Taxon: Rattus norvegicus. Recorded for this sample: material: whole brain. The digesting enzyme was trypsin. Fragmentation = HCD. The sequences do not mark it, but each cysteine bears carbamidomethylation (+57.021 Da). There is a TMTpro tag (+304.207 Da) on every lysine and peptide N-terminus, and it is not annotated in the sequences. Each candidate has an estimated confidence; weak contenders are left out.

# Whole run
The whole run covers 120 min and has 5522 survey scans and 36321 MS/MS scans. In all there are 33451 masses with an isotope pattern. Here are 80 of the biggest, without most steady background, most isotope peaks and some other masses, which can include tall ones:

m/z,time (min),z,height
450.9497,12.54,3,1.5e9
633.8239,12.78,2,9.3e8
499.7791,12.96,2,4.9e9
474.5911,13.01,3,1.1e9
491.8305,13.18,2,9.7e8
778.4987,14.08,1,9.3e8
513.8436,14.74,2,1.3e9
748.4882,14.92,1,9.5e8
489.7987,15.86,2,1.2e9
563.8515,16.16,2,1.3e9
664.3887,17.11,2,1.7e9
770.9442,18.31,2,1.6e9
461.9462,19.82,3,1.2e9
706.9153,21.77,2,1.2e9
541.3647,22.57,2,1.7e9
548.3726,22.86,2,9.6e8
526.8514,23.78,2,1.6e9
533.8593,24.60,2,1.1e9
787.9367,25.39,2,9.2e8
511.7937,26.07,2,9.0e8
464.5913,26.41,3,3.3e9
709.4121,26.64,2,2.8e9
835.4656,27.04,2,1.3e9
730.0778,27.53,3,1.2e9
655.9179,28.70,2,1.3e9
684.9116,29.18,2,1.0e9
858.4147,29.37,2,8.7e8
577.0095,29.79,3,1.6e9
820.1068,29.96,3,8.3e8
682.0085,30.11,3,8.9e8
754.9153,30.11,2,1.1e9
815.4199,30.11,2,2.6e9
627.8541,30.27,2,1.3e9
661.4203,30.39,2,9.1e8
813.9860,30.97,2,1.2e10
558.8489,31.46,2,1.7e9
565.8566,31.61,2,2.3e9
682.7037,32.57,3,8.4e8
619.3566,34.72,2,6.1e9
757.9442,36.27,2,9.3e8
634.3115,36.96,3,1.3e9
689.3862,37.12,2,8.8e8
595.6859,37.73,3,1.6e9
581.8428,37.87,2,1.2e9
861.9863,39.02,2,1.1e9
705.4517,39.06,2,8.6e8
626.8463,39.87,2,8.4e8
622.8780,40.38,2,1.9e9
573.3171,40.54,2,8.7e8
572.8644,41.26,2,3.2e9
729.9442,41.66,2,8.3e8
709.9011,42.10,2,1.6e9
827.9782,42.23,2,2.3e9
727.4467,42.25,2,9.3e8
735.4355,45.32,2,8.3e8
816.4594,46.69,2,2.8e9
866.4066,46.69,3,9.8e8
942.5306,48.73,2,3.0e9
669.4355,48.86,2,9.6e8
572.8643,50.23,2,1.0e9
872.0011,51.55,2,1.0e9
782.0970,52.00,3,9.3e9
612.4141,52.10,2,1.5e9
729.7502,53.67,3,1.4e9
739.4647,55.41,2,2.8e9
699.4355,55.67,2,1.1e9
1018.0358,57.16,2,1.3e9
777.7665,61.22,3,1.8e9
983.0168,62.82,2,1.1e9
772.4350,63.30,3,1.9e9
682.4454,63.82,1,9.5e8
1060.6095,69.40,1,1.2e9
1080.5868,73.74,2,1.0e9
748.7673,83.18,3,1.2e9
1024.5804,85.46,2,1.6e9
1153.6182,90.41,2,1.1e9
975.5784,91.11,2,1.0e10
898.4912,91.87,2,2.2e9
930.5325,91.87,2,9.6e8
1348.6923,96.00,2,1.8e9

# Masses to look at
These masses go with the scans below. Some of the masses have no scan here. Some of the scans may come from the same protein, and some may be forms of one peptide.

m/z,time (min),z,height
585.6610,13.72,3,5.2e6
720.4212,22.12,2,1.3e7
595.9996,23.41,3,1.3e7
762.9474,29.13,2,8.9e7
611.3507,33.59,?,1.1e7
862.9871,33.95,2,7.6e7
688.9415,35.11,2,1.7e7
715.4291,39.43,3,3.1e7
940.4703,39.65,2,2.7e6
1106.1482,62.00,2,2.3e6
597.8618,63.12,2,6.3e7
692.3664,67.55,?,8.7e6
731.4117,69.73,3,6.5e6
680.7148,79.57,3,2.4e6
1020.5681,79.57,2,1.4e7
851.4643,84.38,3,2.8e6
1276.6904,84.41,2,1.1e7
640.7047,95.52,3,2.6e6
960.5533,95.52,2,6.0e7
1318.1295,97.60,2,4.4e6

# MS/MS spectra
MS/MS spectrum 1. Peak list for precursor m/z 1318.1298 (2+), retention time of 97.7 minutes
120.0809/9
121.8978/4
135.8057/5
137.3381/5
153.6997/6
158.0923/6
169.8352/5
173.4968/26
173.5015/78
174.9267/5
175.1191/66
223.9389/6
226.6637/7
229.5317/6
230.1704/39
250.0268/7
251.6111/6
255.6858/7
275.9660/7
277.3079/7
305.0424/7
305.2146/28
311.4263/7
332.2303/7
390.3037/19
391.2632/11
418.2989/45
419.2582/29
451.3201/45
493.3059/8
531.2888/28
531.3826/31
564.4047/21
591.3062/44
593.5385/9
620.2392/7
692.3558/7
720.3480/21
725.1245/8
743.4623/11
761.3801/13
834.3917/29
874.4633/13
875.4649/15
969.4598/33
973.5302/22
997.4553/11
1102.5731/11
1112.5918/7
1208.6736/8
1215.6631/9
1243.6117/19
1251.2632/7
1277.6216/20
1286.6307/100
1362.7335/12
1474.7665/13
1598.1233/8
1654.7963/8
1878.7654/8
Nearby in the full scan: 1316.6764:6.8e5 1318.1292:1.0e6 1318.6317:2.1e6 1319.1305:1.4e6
Peak assignments: 175.1191 is y1 +R | 531.2888 is y4 +QLD | 761.3801 is y6 +TE | 874.4633 is y7 +L | 973.5302 is y8 +V | 1102.5731 is y9 +E | 1215.6631 is y10 +L | 1362.7335 is y11 +F | 419.2582 is b1 +N | 591.3062 is b3 +GD | 720.3480 is b4 +E | 834.3917 is b5 +N | 997.4553 is b6 +Y | 158.0923 is y1-NH3 | 391.2632 is a1 | 692.3558 is a4 | 969.4598 is a6 | 120.0809 is immonium F | 305.2146 is cleaved tag | 875.4649 is y7 M+1
Putative IDs:
1. NGDENYM[Oxidation]EFLEVLTEQLDR [very high]
Source protein: Solute carrier family 12 member 5 (Slc12a5, Q63633)

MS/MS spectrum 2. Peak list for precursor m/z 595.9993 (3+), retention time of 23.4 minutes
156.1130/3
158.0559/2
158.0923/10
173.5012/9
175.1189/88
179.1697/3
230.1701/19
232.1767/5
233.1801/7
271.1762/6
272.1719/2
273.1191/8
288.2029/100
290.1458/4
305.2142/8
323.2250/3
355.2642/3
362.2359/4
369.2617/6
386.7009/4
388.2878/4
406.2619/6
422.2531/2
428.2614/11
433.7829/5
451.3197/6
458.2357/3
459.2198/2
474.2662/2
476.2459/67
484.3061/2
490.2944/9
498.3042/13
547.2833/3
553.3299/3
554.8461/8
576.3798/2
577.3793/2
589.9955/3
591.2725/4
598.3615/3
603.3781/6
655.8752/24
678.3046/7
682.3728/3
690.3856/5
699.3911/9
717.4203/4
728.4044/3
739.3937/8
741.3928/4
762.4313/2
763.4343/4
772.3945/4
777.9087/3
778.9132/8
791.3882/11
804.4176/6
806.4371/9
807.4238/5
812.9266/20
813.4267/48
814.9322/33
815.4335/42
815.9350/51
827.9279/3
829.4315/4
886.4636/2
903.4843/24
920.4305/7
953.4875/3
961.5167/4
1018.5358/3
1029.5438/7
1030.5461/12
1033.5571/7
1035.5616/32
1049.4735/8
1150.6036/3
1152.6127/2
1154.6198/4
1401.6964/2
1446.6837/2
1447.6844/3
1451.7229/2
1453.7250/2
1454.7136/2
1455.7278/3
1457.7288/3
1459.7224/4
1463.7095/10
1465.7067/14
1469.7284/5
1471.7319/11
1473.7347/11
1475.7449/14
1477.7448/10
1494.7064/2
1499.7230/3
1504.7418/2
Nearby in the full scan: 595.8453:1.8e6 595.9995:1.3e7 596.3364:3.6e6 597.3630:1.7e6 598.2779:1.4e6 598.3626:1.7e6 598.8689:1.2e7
Peak assignments: 175.1189 is y1 +R | 290.1458 is y2 +D | 476.2459 is y4 +SV | 591.2725 is y5 +D | 678.3046 is y6 +S | 791.3882 is y7 +L | 920.4305 is y8 +E | 1049.4735 is y9 +E | 369.2617 is b1²⁺ +K | 433.7829 is b2²⁺ +E | 498.3042 is b3²⁺ +E | 554.8461 is b4²⁺ +L | 598.3615 is b5²⁺ +S | 655.8752 is b6²⁺ +D | 699.3911 is b7²⁺ +S | 806.4371 is b9²⁺ +VD | 158.0923 is y1-NH3 | 273.1191 is y2-NH3 | 458.2357 is y4-H2O | 459.2198 is y4-NH3 | 690.3856 is b7-H2O²⁺ | 589.9955 is precursor-H2O³⁺ | 305.2142 is cleaved tag
Putative IDs:
1. KEELSDSVDR [very high]
Source protein: Transcriptional regulator ATRX (Atrx, A0A8I6GFB1)

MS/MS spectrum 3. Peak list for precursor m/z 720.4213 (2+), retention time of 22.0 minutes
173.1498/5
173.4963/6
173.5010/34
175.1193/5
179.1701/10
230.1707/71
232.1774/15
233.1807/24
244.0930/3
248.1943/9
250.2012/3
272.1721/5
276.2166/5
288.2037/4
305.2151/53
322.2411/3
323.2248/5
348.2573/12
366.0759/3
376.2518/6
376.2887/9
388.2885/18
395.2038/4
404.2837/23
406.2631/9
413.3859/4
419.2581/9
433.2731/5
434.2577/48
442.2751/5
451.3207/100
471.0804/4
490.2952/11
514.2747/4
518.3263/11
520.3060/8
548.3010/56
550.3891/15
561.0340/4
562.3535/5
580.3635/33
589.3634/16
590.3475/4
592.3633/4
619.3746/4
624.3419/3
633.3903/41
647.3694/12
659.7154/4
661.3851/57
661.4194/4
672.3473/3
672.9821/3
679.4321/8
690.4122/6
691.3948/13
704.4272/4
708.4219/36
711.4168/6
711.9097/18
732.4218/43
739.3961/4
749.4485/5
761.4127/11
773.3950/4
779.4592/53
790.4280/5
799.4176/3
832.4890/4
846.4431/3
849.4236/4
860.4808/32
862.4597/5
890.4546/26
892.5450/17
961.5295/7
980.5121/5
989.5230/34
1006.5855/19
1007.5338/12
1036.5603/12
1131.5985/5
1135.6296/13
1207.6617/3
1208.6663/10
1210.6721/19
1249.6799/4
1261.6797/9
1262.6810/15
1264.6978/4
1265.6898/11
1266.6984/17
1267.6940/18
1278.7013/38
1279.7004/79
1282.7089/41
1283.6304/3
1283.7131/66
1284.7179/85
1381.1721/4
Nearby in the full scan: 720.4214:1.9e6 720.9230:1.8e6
Peak assignments: 451.3207 is y1 +K | 580.3635 is y2 +E | 708.4219 is y3 +Q | 779.4592 is y4 +A | 892.5450 is y5 +I | 1006.5855 is y6 +N | 434.2577 is b1 +E | 548.3010 is b2 +N | 661.3851 is b3 +I | 732.4218 is b4 +A | 860.4808 is b5 +Q | 989.5230 is b6 +E | 562.3535 is y2-H2O | 690.4122 is y3-H2O | 691.3948 is y3-NH3 | 406.2631 is a1 | 520.3060 is a2 | 633.3903 is a3 | 704.4272 is a4 | 832.4890 is a5 | 961.5295 is a6 | 711.4168 is precursor-H2O²⁺ | 711.9097 is precursor-NH3²⁺ | 305.2151 is cleaved tag
Putative IDs:
1. ENIAQEK [very high]
Source protein: Sushi domain containing 5 (Predicted) (Susd5, A6I3N1)

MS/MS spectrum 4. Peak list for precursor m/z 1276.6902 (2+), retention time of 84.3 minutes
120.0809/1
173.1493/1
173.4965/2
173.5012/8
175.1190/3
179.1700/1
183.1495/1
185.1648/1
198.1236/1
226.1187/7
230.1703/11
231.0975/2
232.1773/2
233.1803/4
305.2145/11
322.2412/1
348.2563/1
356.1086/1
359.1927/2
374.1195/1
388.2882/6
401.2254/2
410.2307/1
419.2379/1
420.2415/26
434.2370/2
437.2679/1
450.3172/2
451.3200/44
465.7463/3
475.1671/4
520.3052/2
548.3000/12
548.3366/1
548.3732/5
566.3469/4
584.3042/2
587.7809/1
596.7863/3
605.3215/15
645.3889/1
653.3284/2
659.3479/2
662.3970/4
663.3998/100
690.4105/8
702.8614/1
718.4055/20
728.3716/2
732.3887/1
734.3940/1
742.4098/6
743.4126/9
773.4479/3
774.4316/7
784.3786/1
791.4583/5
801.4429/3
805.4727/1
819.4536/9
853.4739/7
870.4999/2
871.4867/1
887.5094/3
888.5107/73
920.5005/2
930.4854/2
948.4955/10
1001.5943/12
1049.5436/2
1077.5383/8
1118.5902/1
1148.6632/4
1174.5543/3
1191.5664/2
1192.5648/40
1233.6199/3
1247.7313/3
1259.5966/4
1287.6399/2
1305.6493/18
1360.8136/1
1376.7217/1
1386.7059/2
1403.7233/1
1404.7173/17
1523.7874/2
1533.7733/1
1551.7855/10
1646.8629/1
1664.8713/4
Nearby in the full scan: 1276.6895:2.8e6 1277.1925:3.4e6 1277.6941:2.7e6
Peak assignments: 451.3200 is y1 +K | 566.3469 is y2 +D | 663.3998 is y3 +P | 791.4583 is y4 +Q | 888.5107 is y5 +P | 1001.5943 is y6 +L | 1148.6632 is y7 +F | 1247.7313 is y8 +V | 1360.8136 is y9 +I | 420.2415 is b1 +D | 548.3000 is b2 +Q | 605.3215 is b3 +G | 718.4055 is b4 +L | 819.4536 is b5 +T | 948.4955 is b6 +E | 1077.5383 is b7 +E | 1192.5648 is b8 +D | 1305.6493 is b9 +I | 1404.7173 is b10 +V | 1551.7855 is b11 +F | 1664.8713 is b12 +L | 548.3366 is y2-H2O | 645.3889 is y3-H2O | 773.4479 is y4-H2O | 774.4316 is y4-NH3 | 870.4999 is y5-H2O | 871.4867 is y5-NH3 | 801.4429 is b5-H2O | 930.4854 is b6-H2O | 1174.5543 is b8-H2O | 1287.6399 is b9-H2O | 1386.7059 is b10-H2O | 1533.7733 is b11-H2O | 1646.8629 is b12-H2O | 520.3052 is a2 | 690.4105 is a4 | 920.5005 is a6 | 1049.5436 is a7 | 1376.7217 is a10 | 1523.7874 is a11 | 198.1236 is PQ-CO internal | 226.1187 is PQ internal | 231.0975 is TE internal | 356.1086 is EED-H2O internal | 374.1195 is EED internal | 475.1671 is TEED internal | 120.0809 is immonium F | 305.2145 is cleaved tag
Putative IDs:
1. DQGLTEEDIVFLPQPDK [very high]
Source protein: Prostaglandin-H2 D-isomerase (Ptgds, P22057)

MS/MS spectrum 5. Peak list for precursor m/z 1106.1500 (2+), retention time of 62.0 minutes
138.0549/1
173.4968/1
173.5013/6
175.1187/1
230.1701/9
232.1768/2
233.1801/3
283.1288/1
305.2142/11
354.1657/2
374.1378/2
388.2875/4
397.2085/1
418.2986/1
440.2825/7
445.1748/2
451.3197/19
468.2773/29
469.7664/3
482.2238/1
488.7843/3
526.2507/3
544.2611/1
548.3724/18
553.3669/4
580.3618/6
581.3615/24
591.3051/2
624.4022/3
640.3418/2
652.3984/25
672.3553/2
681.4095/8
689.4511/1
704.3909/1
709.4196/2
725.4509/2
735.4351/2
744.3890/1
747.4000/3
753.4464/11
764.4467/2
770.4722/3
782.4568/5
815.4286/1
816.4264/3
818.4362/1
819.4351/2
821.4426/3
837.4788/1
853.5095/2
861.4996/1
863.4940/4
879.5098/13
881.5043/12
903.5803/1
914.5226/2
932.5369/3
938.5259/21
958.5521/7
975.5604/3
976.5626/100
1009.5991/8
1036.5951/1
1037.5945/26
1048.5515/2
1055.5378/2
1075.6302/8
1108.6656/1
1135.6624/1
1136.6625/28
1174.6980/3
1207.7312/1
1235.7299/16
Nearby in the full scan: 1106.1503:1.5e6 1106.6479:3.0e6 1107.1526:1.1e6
Peak assignments: 451.3197 is y1 +K | 580.3618 is y2 +E | 681.4095 is y3 +T | 782.4568 is y4 +T | 879.5098 is y5 +P | 976.5626 is y6 +P | 1075.6302 is y7 +V | 1174.6980 is y8 +V | 468.2773 is b1 +Y | 581.3615 is b2 +L | 652.3984 is b3 +A | 753.4464 is b4 +T | 881.5043 is b5 +Q | 938.5259 is b6 +G | 1037.5945 is b7 +V | 1136.6625 is b8 +V | 1235.7299 is b9 +V | 764.4467 is y4-H2O | 861.4996 is y5-H2O | 958.5521 is y6-H2O | 735.4351 is b4-H2O | 863.4940 is b5-H2O | 440.2825 is a1 | 553.3669 is a2 | 624.4022 is a3 | 725.4509 is a4 | 853.5095 is a5 | 1009.5991 is a7 | 1108.6656 is a8 | 1207.7312 is a9 | 397.2085 is PPTT internal | 526.2507 is PPTTE internal | 305.2142 is cleaved tag
Putative IDs:
1. YLATQGVVVPPTTEK [very high]
Source protein: Uncharacterized protein C3orf38 homolog (Q66H33)

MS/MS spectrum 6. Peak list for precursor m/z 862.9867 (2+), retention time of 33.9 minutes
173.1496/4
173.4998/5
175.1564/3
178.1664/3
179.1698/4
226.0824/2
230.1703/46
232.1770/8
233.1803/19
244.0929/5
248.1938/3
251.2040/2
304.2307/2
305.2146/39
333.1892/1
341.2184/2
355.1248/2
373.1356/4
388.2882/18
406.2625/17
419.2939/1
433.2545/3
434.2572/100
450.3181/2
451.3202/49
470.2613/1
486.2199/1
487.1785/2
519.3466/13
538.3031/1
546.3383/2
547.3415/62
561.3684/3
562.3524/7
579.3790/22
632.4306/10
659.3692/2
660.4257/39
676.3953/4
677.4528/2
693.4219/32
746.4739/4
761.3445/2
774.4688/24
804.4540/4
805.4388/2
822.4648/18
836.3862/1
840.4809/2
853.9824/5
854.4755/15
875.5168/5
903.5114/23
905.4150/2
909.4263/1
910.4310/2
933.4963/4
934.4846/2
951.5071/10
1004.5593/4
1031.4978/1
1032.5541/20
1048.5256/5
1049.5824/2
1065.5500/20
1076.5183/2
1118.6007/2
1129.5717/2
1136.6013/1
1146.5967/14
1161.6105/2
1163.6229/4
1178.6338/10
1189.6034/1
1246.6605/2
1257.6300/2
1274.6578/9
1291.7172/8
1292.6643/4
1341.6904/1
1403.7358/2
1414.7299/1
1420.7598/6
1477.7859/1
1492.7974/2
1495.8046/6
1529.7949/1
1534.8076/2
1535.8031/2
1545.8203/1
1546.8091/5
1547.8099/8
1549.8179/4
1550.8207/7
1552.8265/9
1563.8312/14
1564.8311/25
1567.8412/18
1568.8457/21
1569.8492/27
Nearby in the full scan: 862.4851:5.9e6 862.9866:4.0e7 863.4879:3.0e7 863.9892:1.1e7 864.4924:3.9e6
Peak assignments: 451.3202 is y1 +K | 579.3790 is y2 +Q | 693.4219 is y3 +N | 822.4648 is y4 +E | 951.5071 is y5 +E | 1065.5500 is y6 +N | 1178.6338 is y7 +L | 1291.7172 is y8 +L | 434.2572 is b1 +E | 547.3415 is b2 +L | 660.4257 is b3 +L | 774.4688 is b4 +N | 903.5114 is b5 +E | 1032.5541 is b6 +E | 1146.5967 is b7 +N | 1274.6578 is b8 +Q | 561.3684 is y2-H2O | 562.3524 is y2-NH3 | 676.3953 is y3-NH3 | 804.4540 is y4-H2O | 805.4388 is y4-NH3 | 933.4963 is y5-H2O | 934.4846 is y5-NH3 | 1048.5256 is y6-NH3 | 1161.6105 is y7-NH3 | 1129.5717 is b7-NH3 | 1257.6300 is b8-NH3 | 406.2625 is a1 | 519.3466 is a2 | 632.4306 is a3 | 746.4739 is a4 | 875.5168 is a5 | 1004.5593 is a6 | 1118.6007 is a7 | 1246.6605 is a8 | 853.9824 is precursor-H2O²⁺ | 854.4755 is precursor-NH3²⁺ | 226.0824 is NE-H2O internal | 244.0929 is NE internal | 341.2184 is LLN internal | 355.1248 is NEE-H2O internal | 373.1356 is NEE internal | 470.2613 is LLNE internal | 486.2199 is LNEE internal | 487.1785 is NEEN internal | 305.2146 is cleaved tag
Putative IDs:
1. ELLNEENQK [very high]
Source protein: CAP-Gly domain-containing linker protein 1 (Clip1, Q9JK25)

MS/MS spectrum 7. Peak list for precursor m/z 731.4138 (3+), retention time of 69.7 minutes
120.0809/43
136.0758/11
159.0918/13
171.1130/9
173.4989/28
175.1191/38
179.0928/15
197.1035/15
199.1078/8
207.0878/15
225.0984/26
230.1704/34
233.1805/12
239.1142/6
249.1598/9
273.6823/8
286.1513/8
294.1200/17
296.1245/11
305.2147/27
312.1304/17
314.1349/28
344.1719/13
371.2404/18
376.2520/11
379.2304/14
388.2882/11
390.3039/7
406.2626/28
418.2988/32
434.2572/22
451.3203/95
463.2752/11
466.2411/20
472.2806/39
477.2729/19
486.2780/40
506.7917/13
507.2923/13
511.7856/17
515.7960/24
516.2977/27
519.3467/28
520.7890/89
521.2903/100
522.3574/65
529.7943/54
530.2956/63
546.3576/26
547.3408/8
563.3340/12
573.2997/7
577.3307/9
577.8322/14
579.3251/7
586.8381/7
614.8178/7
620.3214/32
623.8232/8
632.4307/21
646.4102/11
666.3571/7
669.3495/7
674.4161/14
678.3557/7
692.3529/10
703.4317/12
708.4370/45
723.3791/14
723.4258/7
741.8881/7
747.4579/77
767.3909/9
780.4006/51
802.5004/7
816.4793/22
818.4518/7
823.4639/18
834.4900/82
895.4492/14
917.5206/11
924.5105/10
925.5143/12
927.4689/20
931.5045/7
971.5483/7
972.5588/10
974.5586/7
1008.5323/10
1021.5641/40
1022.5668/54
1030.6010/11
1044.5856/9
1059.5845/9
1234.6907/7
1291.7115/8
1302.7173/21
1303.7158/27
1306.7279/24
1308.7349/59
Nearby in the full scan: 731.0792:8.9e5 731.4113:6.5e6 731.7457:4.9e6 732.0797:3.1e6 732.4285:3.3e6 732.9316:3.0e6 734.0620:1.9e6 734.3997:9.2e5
Peak assignments: 451.3203 is y1 +K | 522.3574 is y2 +A | 708.4370 is y3 +W | 823.4639 is y4 +D | 924.5105 is y5 +T | 1021.5641 is y6 +P | 406.2626 is b1 +T | 519.3467 is b2 +L | 632.4307 is b3 +L | 747.4579 is b4 +D | 834.4900 is b5 +S | 971.5483 is b6 +H | 486.2780 is b6²⁺ | 529.7943 is b7²⁺ +S | 816.4793 is b5-H2O | 477.2729 is b6-H2O²⁺ | 520.7890 is b7-H2O²⁺ | 577.3307 is b8-H2O²⁺ | 294.1200 is SHS-H2O internal | 296.1245 is PTD-H2O internal | 312.1304 is SHS internal | 314.1349 is PTD internal | 159.0918 is immonium W | 305.2147 is cleaved tag | 521.2903 is b7-H2O²⁺ M+1 | 530.2956 is b7²⁺ M+1 | 925.5143 is y5 M+1
Putative IDs:
1. TLLDSHSLPTDWAK [very high]
Source protein: Choline O-acetyltransferase (Chat, P32738)

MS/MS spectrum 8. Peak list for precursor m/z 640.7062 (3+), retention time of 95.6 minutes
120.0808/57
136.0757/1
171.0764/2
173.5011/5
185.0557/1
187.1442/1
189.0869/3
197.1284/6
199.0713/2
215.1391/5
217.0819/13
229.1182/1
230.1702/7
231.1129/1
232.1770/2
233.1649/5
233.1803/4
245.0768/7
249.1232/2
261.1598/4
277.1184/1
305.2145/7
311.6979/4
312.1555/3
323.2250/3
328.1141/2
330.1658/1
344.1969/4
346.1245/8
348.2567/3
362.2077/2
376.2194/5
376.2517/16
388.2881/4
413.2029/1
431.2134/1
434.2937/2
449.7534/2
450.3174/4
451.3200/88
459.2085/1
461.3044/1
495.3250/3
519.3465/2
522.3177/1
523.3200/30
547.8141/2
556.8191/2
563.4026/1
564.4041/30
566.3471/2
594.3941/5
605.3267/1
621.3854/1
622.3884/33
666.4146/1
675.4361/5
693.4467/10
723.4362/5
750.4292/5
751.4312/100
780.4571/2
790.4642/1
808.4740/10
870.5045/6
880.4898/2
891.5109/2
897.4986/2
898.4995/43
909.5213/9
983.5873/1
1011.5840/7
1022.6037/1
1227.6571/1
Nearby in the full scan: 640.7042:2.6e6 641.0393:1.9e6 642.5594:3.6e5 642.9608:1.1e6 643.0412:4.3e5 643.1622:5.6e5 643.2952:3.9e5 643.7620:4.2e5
Peak assignments: 451.3200 is y1 +K | 564.4041 is y2 +I | 693.4467 is y3 +E | 808.4740 is y4 +D | 909.5213 is y5 +T | 1022.6037 is y6 +L | 376.2517 is b1 +A | 523.3200 is b2 +F | 622.3884 is b3 +V | 751.4312 is b4 +E | 898.4995 is b5 +F | 1011.5840 is b6 +L | 1227.6571 is b8 +TD | 434.2937 is y1-NH3 | 675.4361 is y3-H2O | 790.4642 is y4-H2O | 891.5109 is y5-H2O | 880.4898 is b5-H2O | 348.2567 is a1 | 495.3250 is a2 | 594.3941 is a3 | 723.4362 is a4 | 870.5045 is a5 | 983.5873 is a6 | 187.1442 is LT-CO internal | 189.0869 is TD-CO internal | 197.1284 is LT-H2O internal | 199.0713 is TD-H2O internal | 215.1391 is LT internal | 217.0819 is TD internal | 229.1182 is VE internal | 233.1649 is FL-CO internal | 245.0768 is DE internal | 249.1232 is EF-CO internal | 261.1598 is FL internal | 277.1184 is EF internal | 312.1555 is LTD-H2O internal | 328.1141 is TDE-H2O internal | 330.1658 is LTD internal | 344.1969 is FLT-H2O internal | 346.1245 is TDE internal | 362.2077 is FLT internal | 459.2085 is LTDE internal | 120.0808 is immonium F | 305.2145 is cleaved tag
Putative IDs:
1. AFVEFLTDEIK [very high]
Source protein: Complement component 1 Q subcomponent-binding protein, mitochondrial (C1qbp, O35796)

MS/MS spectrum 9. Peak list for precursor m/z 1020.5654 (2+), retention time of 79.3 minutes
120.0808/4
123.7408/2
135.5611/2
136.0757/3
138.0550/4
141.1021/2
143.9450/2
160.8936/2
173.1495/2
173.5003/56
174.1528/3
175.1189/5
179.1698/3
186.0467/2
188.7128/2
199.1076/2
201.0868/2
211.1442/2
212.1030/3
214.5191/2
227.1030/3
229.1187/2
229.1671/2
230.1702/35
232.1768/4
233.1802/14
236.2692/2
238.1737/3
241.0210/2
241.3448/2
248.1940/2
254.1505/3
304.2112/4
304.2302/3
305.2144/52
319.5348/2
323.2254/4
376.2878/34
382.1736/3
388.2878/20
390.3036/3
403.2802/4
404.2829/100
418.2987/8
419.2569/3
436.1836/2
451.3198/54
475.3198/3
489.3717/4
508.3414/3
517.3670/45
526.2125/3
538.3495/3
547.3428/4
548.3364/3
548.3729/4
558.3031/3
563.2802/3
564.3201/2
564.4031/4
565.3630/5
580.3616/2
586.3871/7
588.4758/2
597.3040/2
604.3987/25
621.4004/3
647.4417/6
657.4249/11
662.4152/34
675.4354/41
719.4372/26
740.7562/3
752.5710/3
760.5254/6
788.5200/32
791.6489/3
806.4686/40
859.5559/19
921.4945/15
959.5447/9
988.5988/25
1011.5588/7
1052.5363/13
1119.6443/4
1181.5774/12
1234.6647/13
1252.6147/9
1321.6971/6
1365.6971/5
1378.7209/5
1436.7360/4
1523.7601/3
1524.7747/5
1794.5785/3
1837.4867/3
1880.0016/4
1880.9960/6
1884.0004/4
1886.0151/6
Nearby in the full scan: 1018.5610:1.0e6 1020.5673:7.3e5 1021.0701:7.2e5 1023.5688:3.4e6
Peak assignments: 451.3198 is y1 +K | 565.3630 is y2 +N | 662.4152 is y3 +P | 719.4372 is y4 +G | 806.4686 is y5 +S | 921.4945 is y6 +D | 1052.5363 is y7 +M | 1181.5774 is y8 +E | 1252.6147 is y9 +A | 1365.6971 is y10 +L | 1436.7360 is y11 +A | 1523.7601 is y12 +S | 404.2829 is b1 +V | 517.3670 is b2 +I | 604.3987 is b3 +S | 675.4354 is b4 +A | 788.5200 is b5 +L | 859.5559 is b6 +A | 988.5988 is b7 +E | 1119.6443 is b8 +M | 1234.6647 is b9 +D | 1321.6971 is b10 +S | 1378.7209 is b11 +G | 548.3364 is y2-NH3 | 586.3871 is b3-H2O | 657.4249 is b4-H2O | 376.2878 is a1 | 489.3717 is a2 | 647.4417 is a4 | 760.5254 is a5 | 1011.5588 is precursor-H2O²⁺ | 201.0868 is AE internal | 212.1030 is PN internal | 305.2144 is cleaved tag | 1524.7747 is y12 M+1
Putative IDs:
1. VISALAEMDSGPNK [very high]
Source protein: Kinesin-like protein KIF1A (Kif1a, F1M4A4)

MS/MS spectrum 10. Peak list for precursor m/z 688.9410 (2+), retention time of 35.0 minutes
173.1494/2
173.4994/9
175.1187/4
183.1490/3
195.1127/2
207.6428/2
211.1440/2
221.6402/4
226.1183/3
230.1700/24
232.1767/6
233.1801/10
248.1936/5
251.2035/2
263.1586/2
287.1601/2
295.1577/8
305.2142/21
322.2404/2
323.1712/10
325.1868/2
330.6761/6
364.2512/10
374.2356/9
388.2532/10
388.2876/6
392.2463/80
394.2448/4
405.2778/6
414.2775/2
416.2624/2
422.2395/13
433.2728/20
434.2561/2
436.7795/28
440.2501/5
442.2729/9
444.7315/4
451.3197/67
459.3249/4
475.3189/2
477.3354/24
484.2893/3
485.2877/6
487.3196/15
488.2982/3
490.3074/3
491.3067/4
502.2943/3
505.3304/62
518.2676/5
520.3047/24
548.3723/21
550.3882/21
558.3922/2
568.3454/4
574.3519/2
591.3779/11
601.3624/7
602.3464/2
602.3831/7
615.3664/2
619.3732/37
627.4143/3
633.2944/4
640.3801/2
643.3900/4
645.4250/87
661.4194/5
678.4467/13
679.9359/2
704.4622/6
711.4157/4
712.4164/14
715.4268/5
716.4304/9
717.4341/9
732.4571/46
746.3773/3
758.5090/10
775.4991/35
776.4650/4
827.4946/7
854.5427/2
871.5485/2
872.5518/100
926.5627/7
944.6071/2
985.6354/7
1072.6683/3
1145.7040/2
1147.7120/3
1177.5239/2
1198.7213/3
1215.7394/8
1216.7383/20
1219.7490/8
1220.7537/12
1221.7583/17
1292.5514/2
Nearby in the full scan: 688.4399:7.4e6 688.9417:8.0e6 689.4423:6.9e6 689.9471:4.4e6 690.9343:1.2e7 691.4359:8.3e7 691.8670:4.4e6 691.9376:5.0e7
Peak assignments: 451.3197 is y1 +K | 548.3723 is y2 +P | 645.4250 is y3 +P | 758.5090 is y4 +L | 944.6071 is y6 +SV | 433.2728 is b1 +Q | 520.3047 is b2 +S | 619.3732 is b3 +V | 732.4571 is b4 +L | 926.5627 is b6 +PP | 627.4143 is y3-H2O | 502.2943 is b2-H2O | 601.3624 is b3-H2O | 602.3464 is b3-NH3 | 715.4268 is b4-NH3 | 405.2778 is a1 | 591.3779 is a3 | 704.4622 is a4 | 679.9359 is precursor-H2O²⁺ | 305.2142 is cleaved tag
Putative IDs:
1. QSVLPPK [high]
Source protein: Hydroxysteroid dehydrogenase-like protein 2 (Hsdl2, Q4V8F9)

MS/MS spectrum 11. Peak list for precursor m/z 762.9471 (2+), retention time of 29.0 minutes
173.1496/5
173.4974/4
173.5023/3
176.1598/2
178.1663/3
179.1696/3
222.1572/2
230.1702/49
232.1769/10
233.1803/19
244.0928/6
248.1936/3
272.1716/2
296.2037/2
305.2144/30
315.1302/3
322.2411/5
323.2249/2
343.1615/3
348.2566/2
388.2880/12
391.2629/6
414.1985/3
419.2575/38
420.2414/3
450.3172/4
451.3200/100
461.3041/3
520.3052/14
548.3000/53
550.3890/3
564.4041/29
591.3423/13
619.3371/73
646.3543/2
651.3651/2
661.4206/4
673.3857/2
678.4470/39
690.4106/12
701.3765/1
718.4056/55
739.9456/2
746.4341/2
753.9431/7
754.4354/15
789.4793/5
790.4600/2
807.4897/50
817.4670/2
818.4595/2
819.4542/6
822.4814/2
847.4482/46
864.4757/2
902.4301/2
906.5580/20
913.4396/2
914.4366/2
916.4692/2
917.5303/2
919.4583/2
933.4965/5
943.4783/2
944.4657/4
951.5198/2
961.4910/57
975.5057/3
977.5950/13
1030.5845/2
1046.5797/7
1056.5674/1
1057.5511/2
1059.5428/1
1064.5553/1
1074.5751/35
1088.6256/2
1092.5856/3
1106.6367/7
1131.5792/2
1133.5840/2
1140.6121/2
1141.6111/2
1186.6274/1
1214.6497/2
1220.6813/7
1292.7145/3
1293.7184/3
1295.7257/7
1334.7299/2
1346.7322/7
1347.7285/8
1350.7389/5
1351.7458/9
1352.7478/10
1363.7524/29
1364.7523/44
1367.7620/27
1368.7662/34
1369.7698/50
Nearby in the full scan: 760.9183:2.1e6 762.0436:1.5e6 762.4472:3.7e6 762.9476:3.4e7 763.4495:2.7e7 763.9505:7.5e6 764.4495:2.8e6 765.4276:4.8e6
Peak assignments: 451.3200 is y1 +K | 564.4041 is y2 +I | 678.4470 is y3 +N | 807.4897 is y4 +E | 906.5580 is y5 +V | 977.5950 is y6 +A | 1106.6367 is y7 +E | 419.2575 is b1 +N | 548.3000 is b2 +E | 619.3371 is b3 +A | 718.4056 is b4 +V | 847.4482 is b5 +E | 961.4910 is b6 +N | 1074.5751 is b7 +I | 661.4206 is y3-NH3 | 789.4793 is y4-H2O | 790.4600 is y4-NH3 | 1088.6256 is y7-H2O | 701.3765 is b4-NH3 | 943.4783 is b6-H2O | 944.4657 is b6-NH3 | 1056.5674 is b7-H2O | 1057.5511 is b7-NH3 | 391.2629 is a1 | 520.3052 is a2 | 591.3423 is a3 | 690.4106 is a4 | 819.4542 is a5 | 933.4965 is a6 | 1046.5797 is a7 | 753.9431 is precursor-H2O²⁺ | 754.4354 is precursor-NH3²⁺ | 244.0928 is EN internal | 343.1615 is VEN internal | 414.1985 is AVEN internal | 305.2144 is cleaved tag
Putative IDs:
1. NEAVENIK [very high]
Source protein: Inactive phospholipase C-like protein 1 (Plcl1, Q62688)

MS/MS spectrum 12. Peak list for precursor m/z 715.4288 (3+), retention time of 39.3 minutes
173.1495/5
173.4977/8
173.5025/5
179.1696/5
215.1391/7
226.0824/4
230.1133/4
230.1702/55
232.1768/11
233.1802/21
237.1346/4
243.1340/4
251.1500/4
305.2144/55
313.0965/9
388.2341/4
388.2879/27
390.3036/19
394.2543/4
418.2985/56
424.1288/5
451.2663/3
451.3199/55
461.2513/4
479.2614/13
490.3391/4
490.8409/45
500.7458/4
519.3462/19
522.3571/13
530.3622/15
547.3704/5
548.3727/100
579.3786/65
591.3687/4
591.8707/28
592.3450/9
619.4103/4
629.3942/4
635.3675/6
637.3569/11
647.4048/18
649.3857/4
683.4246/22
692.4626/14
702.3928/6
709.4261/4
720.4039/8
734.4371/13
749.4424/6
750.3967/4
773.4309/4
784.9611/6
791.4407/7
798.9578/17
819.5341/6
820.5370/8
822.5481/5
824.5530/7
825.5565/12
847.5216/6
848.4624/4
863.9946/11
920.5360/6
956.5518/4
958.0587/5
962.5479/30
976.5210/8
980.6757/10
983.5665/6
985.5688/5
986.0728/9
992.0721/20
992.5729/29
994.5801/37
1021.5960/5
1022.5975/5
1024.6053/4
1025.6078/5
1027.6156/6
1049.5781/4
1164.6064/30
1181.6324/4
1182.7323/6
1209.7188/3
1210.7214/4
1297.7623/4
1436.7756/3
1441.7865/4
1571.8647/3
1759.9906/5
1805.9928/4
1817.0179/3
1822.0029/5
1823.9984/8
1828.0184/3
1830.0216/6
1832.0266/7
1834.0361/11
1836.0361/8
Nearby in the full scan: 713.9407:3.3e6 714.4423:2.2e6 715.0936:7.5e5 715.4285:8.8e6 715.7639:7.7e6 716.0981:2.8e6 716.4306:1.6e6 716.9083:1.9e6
Peak assignments: 451.3199 is y1 +K | 548.3727 is y2 +P | 980.6757 is y3 +K | 490.8409 is y3²⁺ | 1182.7323 is y5 +SD | 591.8707 is y5²⁺ | 1297.7623 is y6 +D | 649.3857 is y6²⁺ | 749.4424 is y8²⁺ +SL | 863.9946 is y10²⁺ +TQ | 418.2985 is b1 +L | 519.3462 is b2 +T | 647.4048 is b3 +Q | 734.4371 is b4 +S | 847.5216 is b5 +L | 962.5479 is b6 +D | 1049.5781 is b7 +S | 1164.6064 is b8 +D | 798.9578 is b9²⁺ +K | 530.3622 is y2-H2O | 629.3942 is b3-H2O | 390.3036 is a1 | 619.4103 is a3 | 709.4261 is precursor-H2O³⁺ | 635.3675 is SDK internal | 750.3967 is DSDK internal | 305.2144 is cleaved tag
Putative IDs:
1. LTQSLDSDKPK [very high]
Source protein: Ras association (RalGDS/AF-6) and pleckstrin homology domains 1 (Raph1, A0A8I6A272)

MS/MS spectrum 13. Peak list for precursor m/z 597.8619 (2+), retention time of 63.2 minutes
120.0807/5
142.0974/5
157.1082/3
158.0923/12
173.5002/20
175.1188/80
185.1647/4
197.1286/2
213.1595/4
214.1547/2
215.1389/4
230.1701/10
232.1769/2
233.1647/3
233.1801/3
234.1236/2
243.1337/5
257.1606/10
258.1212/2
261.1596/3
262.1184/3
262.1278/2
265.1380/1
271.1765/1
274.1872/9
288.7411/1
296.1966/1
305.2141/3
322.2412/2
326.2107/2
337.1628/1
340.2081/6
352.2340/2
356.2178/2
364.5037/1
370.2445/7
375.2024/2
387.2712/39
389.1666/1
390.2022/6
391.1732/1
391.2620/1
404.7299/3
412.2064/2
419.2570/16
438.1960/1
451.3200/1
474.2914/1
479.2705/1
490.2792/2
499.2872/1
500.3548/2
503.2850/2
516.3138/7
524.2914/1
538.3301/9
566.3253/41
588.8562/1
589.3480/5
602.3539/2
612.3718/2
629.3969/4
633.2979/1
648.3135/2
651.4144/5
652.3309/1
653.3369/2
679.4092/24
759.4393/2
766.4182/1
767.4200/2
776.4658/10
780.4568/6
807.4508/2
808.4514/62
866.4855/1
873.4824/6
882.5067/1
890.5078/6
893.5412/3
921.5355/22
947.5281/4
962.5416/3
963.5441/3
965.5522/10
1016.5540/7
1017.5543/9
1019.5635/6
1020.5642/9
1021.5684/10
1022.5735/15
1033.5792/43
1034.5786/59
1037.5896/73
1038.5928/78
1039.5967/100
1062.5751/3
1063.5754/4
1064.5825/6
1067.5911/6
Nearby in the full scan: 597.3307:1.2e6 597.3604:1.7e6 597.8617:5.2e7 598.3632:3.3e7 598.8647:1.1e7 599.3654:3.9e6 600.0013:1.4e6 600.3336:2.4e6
Peak assignments: 175.1188 is y1 +R | 274.1872 is y2 +V | 387.2712 is y3 +L | 516.3138 is y4 +E | 629.3969 is y5 +I | 776.4658 is y6 +F | 419.2570 is b1 +N | 566.3253 is b2 +F | 679.4092 is b3 +I | 808.4514 is b4 +E | 921.5355 is b5 +L | 157.1082 is y1-H2O | 158.0923 is y1-NH3 | 257.1606 is y2-NH3 | 370.2445 is y3-NH3 | 499.2872 is y4-NH3 | 612.3718 is y5-NH3 | 759.4393 is y6-NH3 | 391.2620 is a1 | 538.3301 is a2 | 651.4144 is a3 | 780.4568 is a4 | 893.5412 is a5 | 588.8562 is precursor-H2O²⁺ | 589.3480 is precursor-NH3²⁺ | 356.2178 is IEL internal | 390.2022 is FIE internal | 503.2850 is FIEL internal | 120.0807 is immonium F | 305.2141 is cleaved tag
Putative IDs:
1. NFIELVR [very high]
Source protein: Solute carrier family 12 member 5 (Slc12a5, Q63633)

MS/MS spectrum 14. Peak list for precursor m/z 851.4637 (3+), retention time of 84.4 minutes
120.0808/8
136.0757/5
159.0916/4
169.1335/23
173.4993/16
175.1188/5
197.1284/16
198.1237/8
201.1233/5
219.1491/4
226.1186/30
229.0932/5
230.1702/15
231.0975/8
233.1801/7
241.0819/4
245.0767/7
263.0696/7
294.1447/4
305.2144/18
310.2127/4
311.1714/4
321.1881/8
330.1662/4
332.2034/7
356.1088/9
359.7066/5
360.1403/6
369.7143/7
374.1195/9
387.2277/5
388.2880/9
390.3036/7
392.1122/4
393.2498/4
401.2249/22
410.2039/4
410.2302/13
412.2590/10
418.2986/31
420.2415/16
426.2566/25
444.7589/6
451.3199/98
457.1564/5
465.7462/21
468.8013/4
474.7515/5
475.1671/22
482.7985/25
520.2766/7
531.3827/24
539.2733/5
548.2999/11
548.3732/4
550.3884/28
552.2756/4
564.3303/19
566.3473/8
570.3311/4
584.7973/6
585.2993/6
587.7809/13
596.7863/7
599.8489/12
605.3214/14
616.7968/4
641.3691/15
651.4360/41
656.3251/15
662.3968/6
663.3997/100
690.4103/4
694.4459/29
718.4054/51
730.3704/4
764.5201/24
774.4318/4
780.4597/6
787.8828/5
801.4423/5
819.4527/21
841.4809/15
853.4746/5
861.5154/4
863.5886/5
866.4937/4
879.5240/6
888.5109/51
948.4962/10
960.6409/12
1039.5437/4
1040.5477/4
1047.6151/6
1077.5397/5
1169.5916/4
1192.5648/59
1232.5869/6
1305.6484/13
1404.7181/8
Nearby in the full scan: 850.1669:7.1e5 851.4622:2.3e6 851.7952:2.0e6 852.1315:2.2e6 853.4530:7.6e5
Same neutral mass as scan 4, at another charge and at about the same time. The peaks in common include that scan's b7, b8, b9, b10, y1, y2, y3 and y5.
Peak assignments: 451.3199 is y1 +K | 566.3473 is y2 +D | 663.3997 is y3 +P | 332.2034 is y3²⁺ | 888.5109 is y5 +PQ | 444.7589 is y5²⁺ | 420.2415 is b1 +D | 548.2999 is b2 +Q | 605.3214 is b3 +G | 718.4054 is b4 +L | 819.4527 is b5 +T | 948.4962 is b6 +E | 1077.5397 is b7 +E | 1192.5648 is b8 +D | 1305.6484 is b9 +I | 1404.7181 is b10 +V | 774.4318 is y4-NH3 | 387.2277 is y4-H2O²⁺ | 801.4423 is b5-H2O | 690.4103 is a4 | 356.1088 is EED-H2O internal | 360.1403 is TEE internal | 374.1195 is EED internal | 475.1671 is TEED internal | 120.0808 is immonium F | 305.2144 is cleaved tag
Putative IDs:
1. DQGLTEEDIVFLPQPDK [very high]
Source protein: Prostaglandin-H2 D-isomerase (Ptgds, P22057)

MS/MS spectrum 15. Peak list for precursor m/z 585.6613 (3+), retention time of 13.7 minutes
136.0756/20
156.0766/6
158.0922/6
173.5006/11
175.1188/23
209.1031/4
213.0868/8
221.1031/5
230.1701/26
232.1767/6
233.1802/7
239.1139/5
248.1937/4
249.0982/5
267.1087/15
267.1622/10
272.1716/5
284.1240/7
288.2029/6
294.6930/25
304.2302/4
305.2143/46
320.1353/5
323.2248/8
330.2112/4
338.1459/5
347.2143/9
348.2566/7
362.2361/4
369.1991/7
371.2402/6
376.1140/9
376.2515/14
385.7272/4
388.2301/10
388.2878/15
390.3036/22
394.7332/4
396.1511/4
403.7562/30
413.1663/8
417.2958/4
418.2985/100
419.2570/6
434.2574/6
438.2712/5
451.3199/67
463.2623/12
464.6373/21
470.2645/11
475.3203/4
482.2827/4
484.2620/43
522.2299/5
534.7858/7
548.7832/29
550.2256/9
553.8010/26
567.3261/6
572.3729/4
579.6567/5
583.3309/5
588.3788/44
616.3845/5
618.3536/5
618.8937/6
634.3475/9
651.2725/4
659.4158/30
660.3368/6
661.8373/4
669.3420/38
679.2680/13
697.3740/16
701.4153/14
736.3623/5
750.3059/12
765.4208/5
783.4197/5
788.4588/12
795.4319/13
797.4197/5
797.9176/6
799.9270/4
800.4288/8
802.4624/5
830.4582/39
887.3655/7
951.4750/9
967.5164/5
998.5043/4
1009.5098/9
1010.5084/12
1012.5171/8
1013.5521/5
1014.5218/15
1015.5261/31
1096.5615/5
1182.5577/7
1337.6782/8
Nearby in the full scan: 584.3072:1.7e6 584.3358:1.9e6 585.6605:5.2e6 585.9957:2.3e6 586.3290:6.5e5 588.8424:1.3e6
Peak assignments: 451.3199 is y1 +K | 588.3788 is y2 +H | 294.6930 is y2²⁺ | 659.4158 is y3 +A | 330.2112 is y3²⁺ | 788.4588 is y4 +E | 394.7332 is y4²⁺ | 463.2623 is y5²⁺ +H | 1337.6782 is y9 | 669.3420 is y9²⁺ | 418.2985 is b1 +I | 572.3729 is b3 +PG | 701.4153 is b4 +E | 830.4582 is b5 +E | 967.5164 is b6 +H | 484.2620 is b6²⁺ | 1096.5615 is b7 +E | 548.7832 is b7²⁺ | 385.7272 is y4-H2O²⁺ | 660.3368 is y9-H2O²⁺ | 390.3036 is a1 | 802.4624 is a5 | 579.6567 is precursor-H2O³⁺ | 209.1031 is AH internal | 239.1139 is EH-CO internal | 249.0982 is EH-H2O internal | 267.1087 is EH internal | 284.1240 is PGE internal | 320.1353 is HEA-H2O internal | 338.1459 is HEA internal | 396.1511 is EEH internal | 413.1663 is PGEE internal | 550.2256 is PGEEH internal | 679.2680 is PGEEHE internal | 305.2143 is cleaved tag
Putative IDs:
1. IPGEEHEAHK [very high]
Source protein: Transcriptional regulator ATRX (Atrx, A0A8I6GFB1)

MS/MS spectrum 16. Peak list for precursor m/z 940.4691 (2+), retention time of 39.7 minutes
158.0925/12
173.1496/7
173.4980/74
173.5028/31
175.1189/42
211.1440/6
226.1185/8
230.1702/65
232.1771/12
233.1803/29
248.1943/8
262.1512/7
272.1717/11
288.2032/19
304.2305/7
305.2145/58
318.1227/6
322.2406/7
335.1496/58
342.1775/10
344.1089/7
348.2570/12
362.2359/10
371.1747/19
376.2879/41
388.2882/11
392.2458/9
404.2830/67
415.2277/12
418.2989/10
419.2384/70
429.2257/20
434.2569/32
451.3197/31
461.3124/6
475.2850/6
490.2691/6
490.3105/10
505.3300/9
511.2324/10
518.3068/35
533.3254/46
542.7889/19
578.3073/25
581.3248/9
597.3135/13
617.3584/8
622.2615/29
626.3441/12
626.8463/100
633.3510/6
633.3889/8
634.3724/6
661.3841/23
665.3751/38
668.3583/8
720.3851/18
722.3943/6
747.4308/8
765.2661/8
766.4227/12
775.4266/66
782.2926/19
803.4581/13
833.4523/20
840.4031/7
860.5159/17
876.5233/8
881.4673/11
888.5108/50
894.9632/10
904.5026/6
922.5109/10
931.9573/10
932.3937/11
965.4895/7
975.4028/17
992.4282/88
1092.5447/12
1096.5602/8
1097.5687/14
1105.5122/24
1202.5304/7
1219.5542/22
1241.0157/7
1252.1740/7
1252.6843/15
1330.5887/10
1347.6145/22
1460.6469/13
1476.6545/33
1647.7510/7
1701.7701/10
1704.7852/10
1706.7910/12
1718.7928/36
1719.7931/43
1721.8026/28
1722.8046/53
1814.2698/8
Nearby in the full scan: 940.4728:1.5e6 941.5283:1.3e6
Peak assignments: 175.1189 is y1 +R | 335.1496 is y2 +C | 622.2615 is y5 +GTE | 782.2926 is y6 +C | 992.4282 is y8 +PL | 1105.5122 is y9 +L | 1219.5542 is y10 +N | 1347.6145 is y11 +Q | 1476.6545 is y12 +E | 404.2830 is b1 +V | 533.3254 is b2 +E | 661.3841 is b3 +Q | 775.4266 is b4 +N | 888.5108 is b5 +L | 158.0925 is y1-NH3 | 318.1227 is y2-NH3 | 765.2661 is y6-NH3 | 975.4028 is y8-NH3 | 1202.5304 is y10-NH3 | 1330.5887 is y11-NH3 | 376.2879 is a1 | 505.3300 is a2 | 633.3889 is a3 | 747.4308 is a4 | 860.5159 is a5 | 931.9573 is precursor-NH3²⁺ | 371.1747 is PLC internal | 305.2145 is cleaved tag
Putative IDs:
1. VEQNLPLCGTECR [very high]
Source protein: Protein AAR2 homolog (Aar2, A0A0G2K0P7)

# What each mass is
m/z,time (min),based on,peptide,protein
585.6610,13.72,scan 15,IPGEEHEAHK,Atrx
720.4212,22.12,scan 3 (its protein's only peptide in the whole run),ENIAQEK,Susd5 (rests on one peptide)
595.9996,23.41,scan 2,KEELSDSVDR,Atrx
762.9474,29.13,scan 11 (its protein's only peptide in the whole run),NEAVENIK,Plcl1 (rests on one peptide)
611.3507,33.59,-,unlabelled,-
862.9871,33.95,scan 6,ELLNEENQK,Clip1
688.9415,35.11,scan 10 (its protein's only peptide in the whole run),QSVLPPK,Hsdl2 (rests on one peptide)
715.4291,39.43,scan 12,LTQSLDSDKPK,Raph1
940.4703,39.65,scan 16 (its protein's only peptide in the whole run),VEQNLPLCGTECR,Aar2 (rests on one peptide)
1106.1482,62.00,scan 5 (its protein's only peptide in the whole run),YLATQGVVVPPTTEK,Uncharacterized protein C3orf38 homolog (Q66H33) (rests on one peptide)
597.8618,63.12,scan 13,NFIELVR,Slc12a5
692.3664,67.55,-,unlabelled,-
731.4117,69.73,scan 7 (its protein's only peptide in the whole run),TLLDSHSLPTDWAK,Chat (rests on one peptide)
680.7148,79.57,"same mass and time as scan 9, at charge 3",VISALAEMDSGPNK,Kif1a
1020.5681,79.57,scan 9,VISALAEMDSGPNK,Kif1a
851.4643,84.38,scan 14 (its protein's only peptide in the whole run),DQGLTEEDIVFLPQPDK,Ptgds (rests on one peptide)
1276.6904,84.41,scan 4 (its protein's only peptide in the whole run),DQGLTEEDIVFLPQPDK,Ptgds (rests on one peptide)
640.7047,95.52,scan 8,AFVEFLTDEIK,C1qbp
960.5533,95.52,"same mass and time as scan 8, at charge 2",AFVEFLTDEIK,C1qbp
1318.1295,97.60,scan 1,NGDENYM[Oxidation]EFLEVLTEQLDR,Slc12a5

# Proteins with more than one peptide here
- Scans 1 and 13: 2 peptides of Solute carrier family 12 member 5 (Slc12a5, Q63633). These scans cover residues 813-819 and 1105-1123 of its 1139 residues.
- Scans 2 and 15: 2 peptides of Transcriptional regulator ATRX (Atrx, A0A8I6GFB1). These scans cover residues 473-482 and 1041-1050 of its 2471 residues.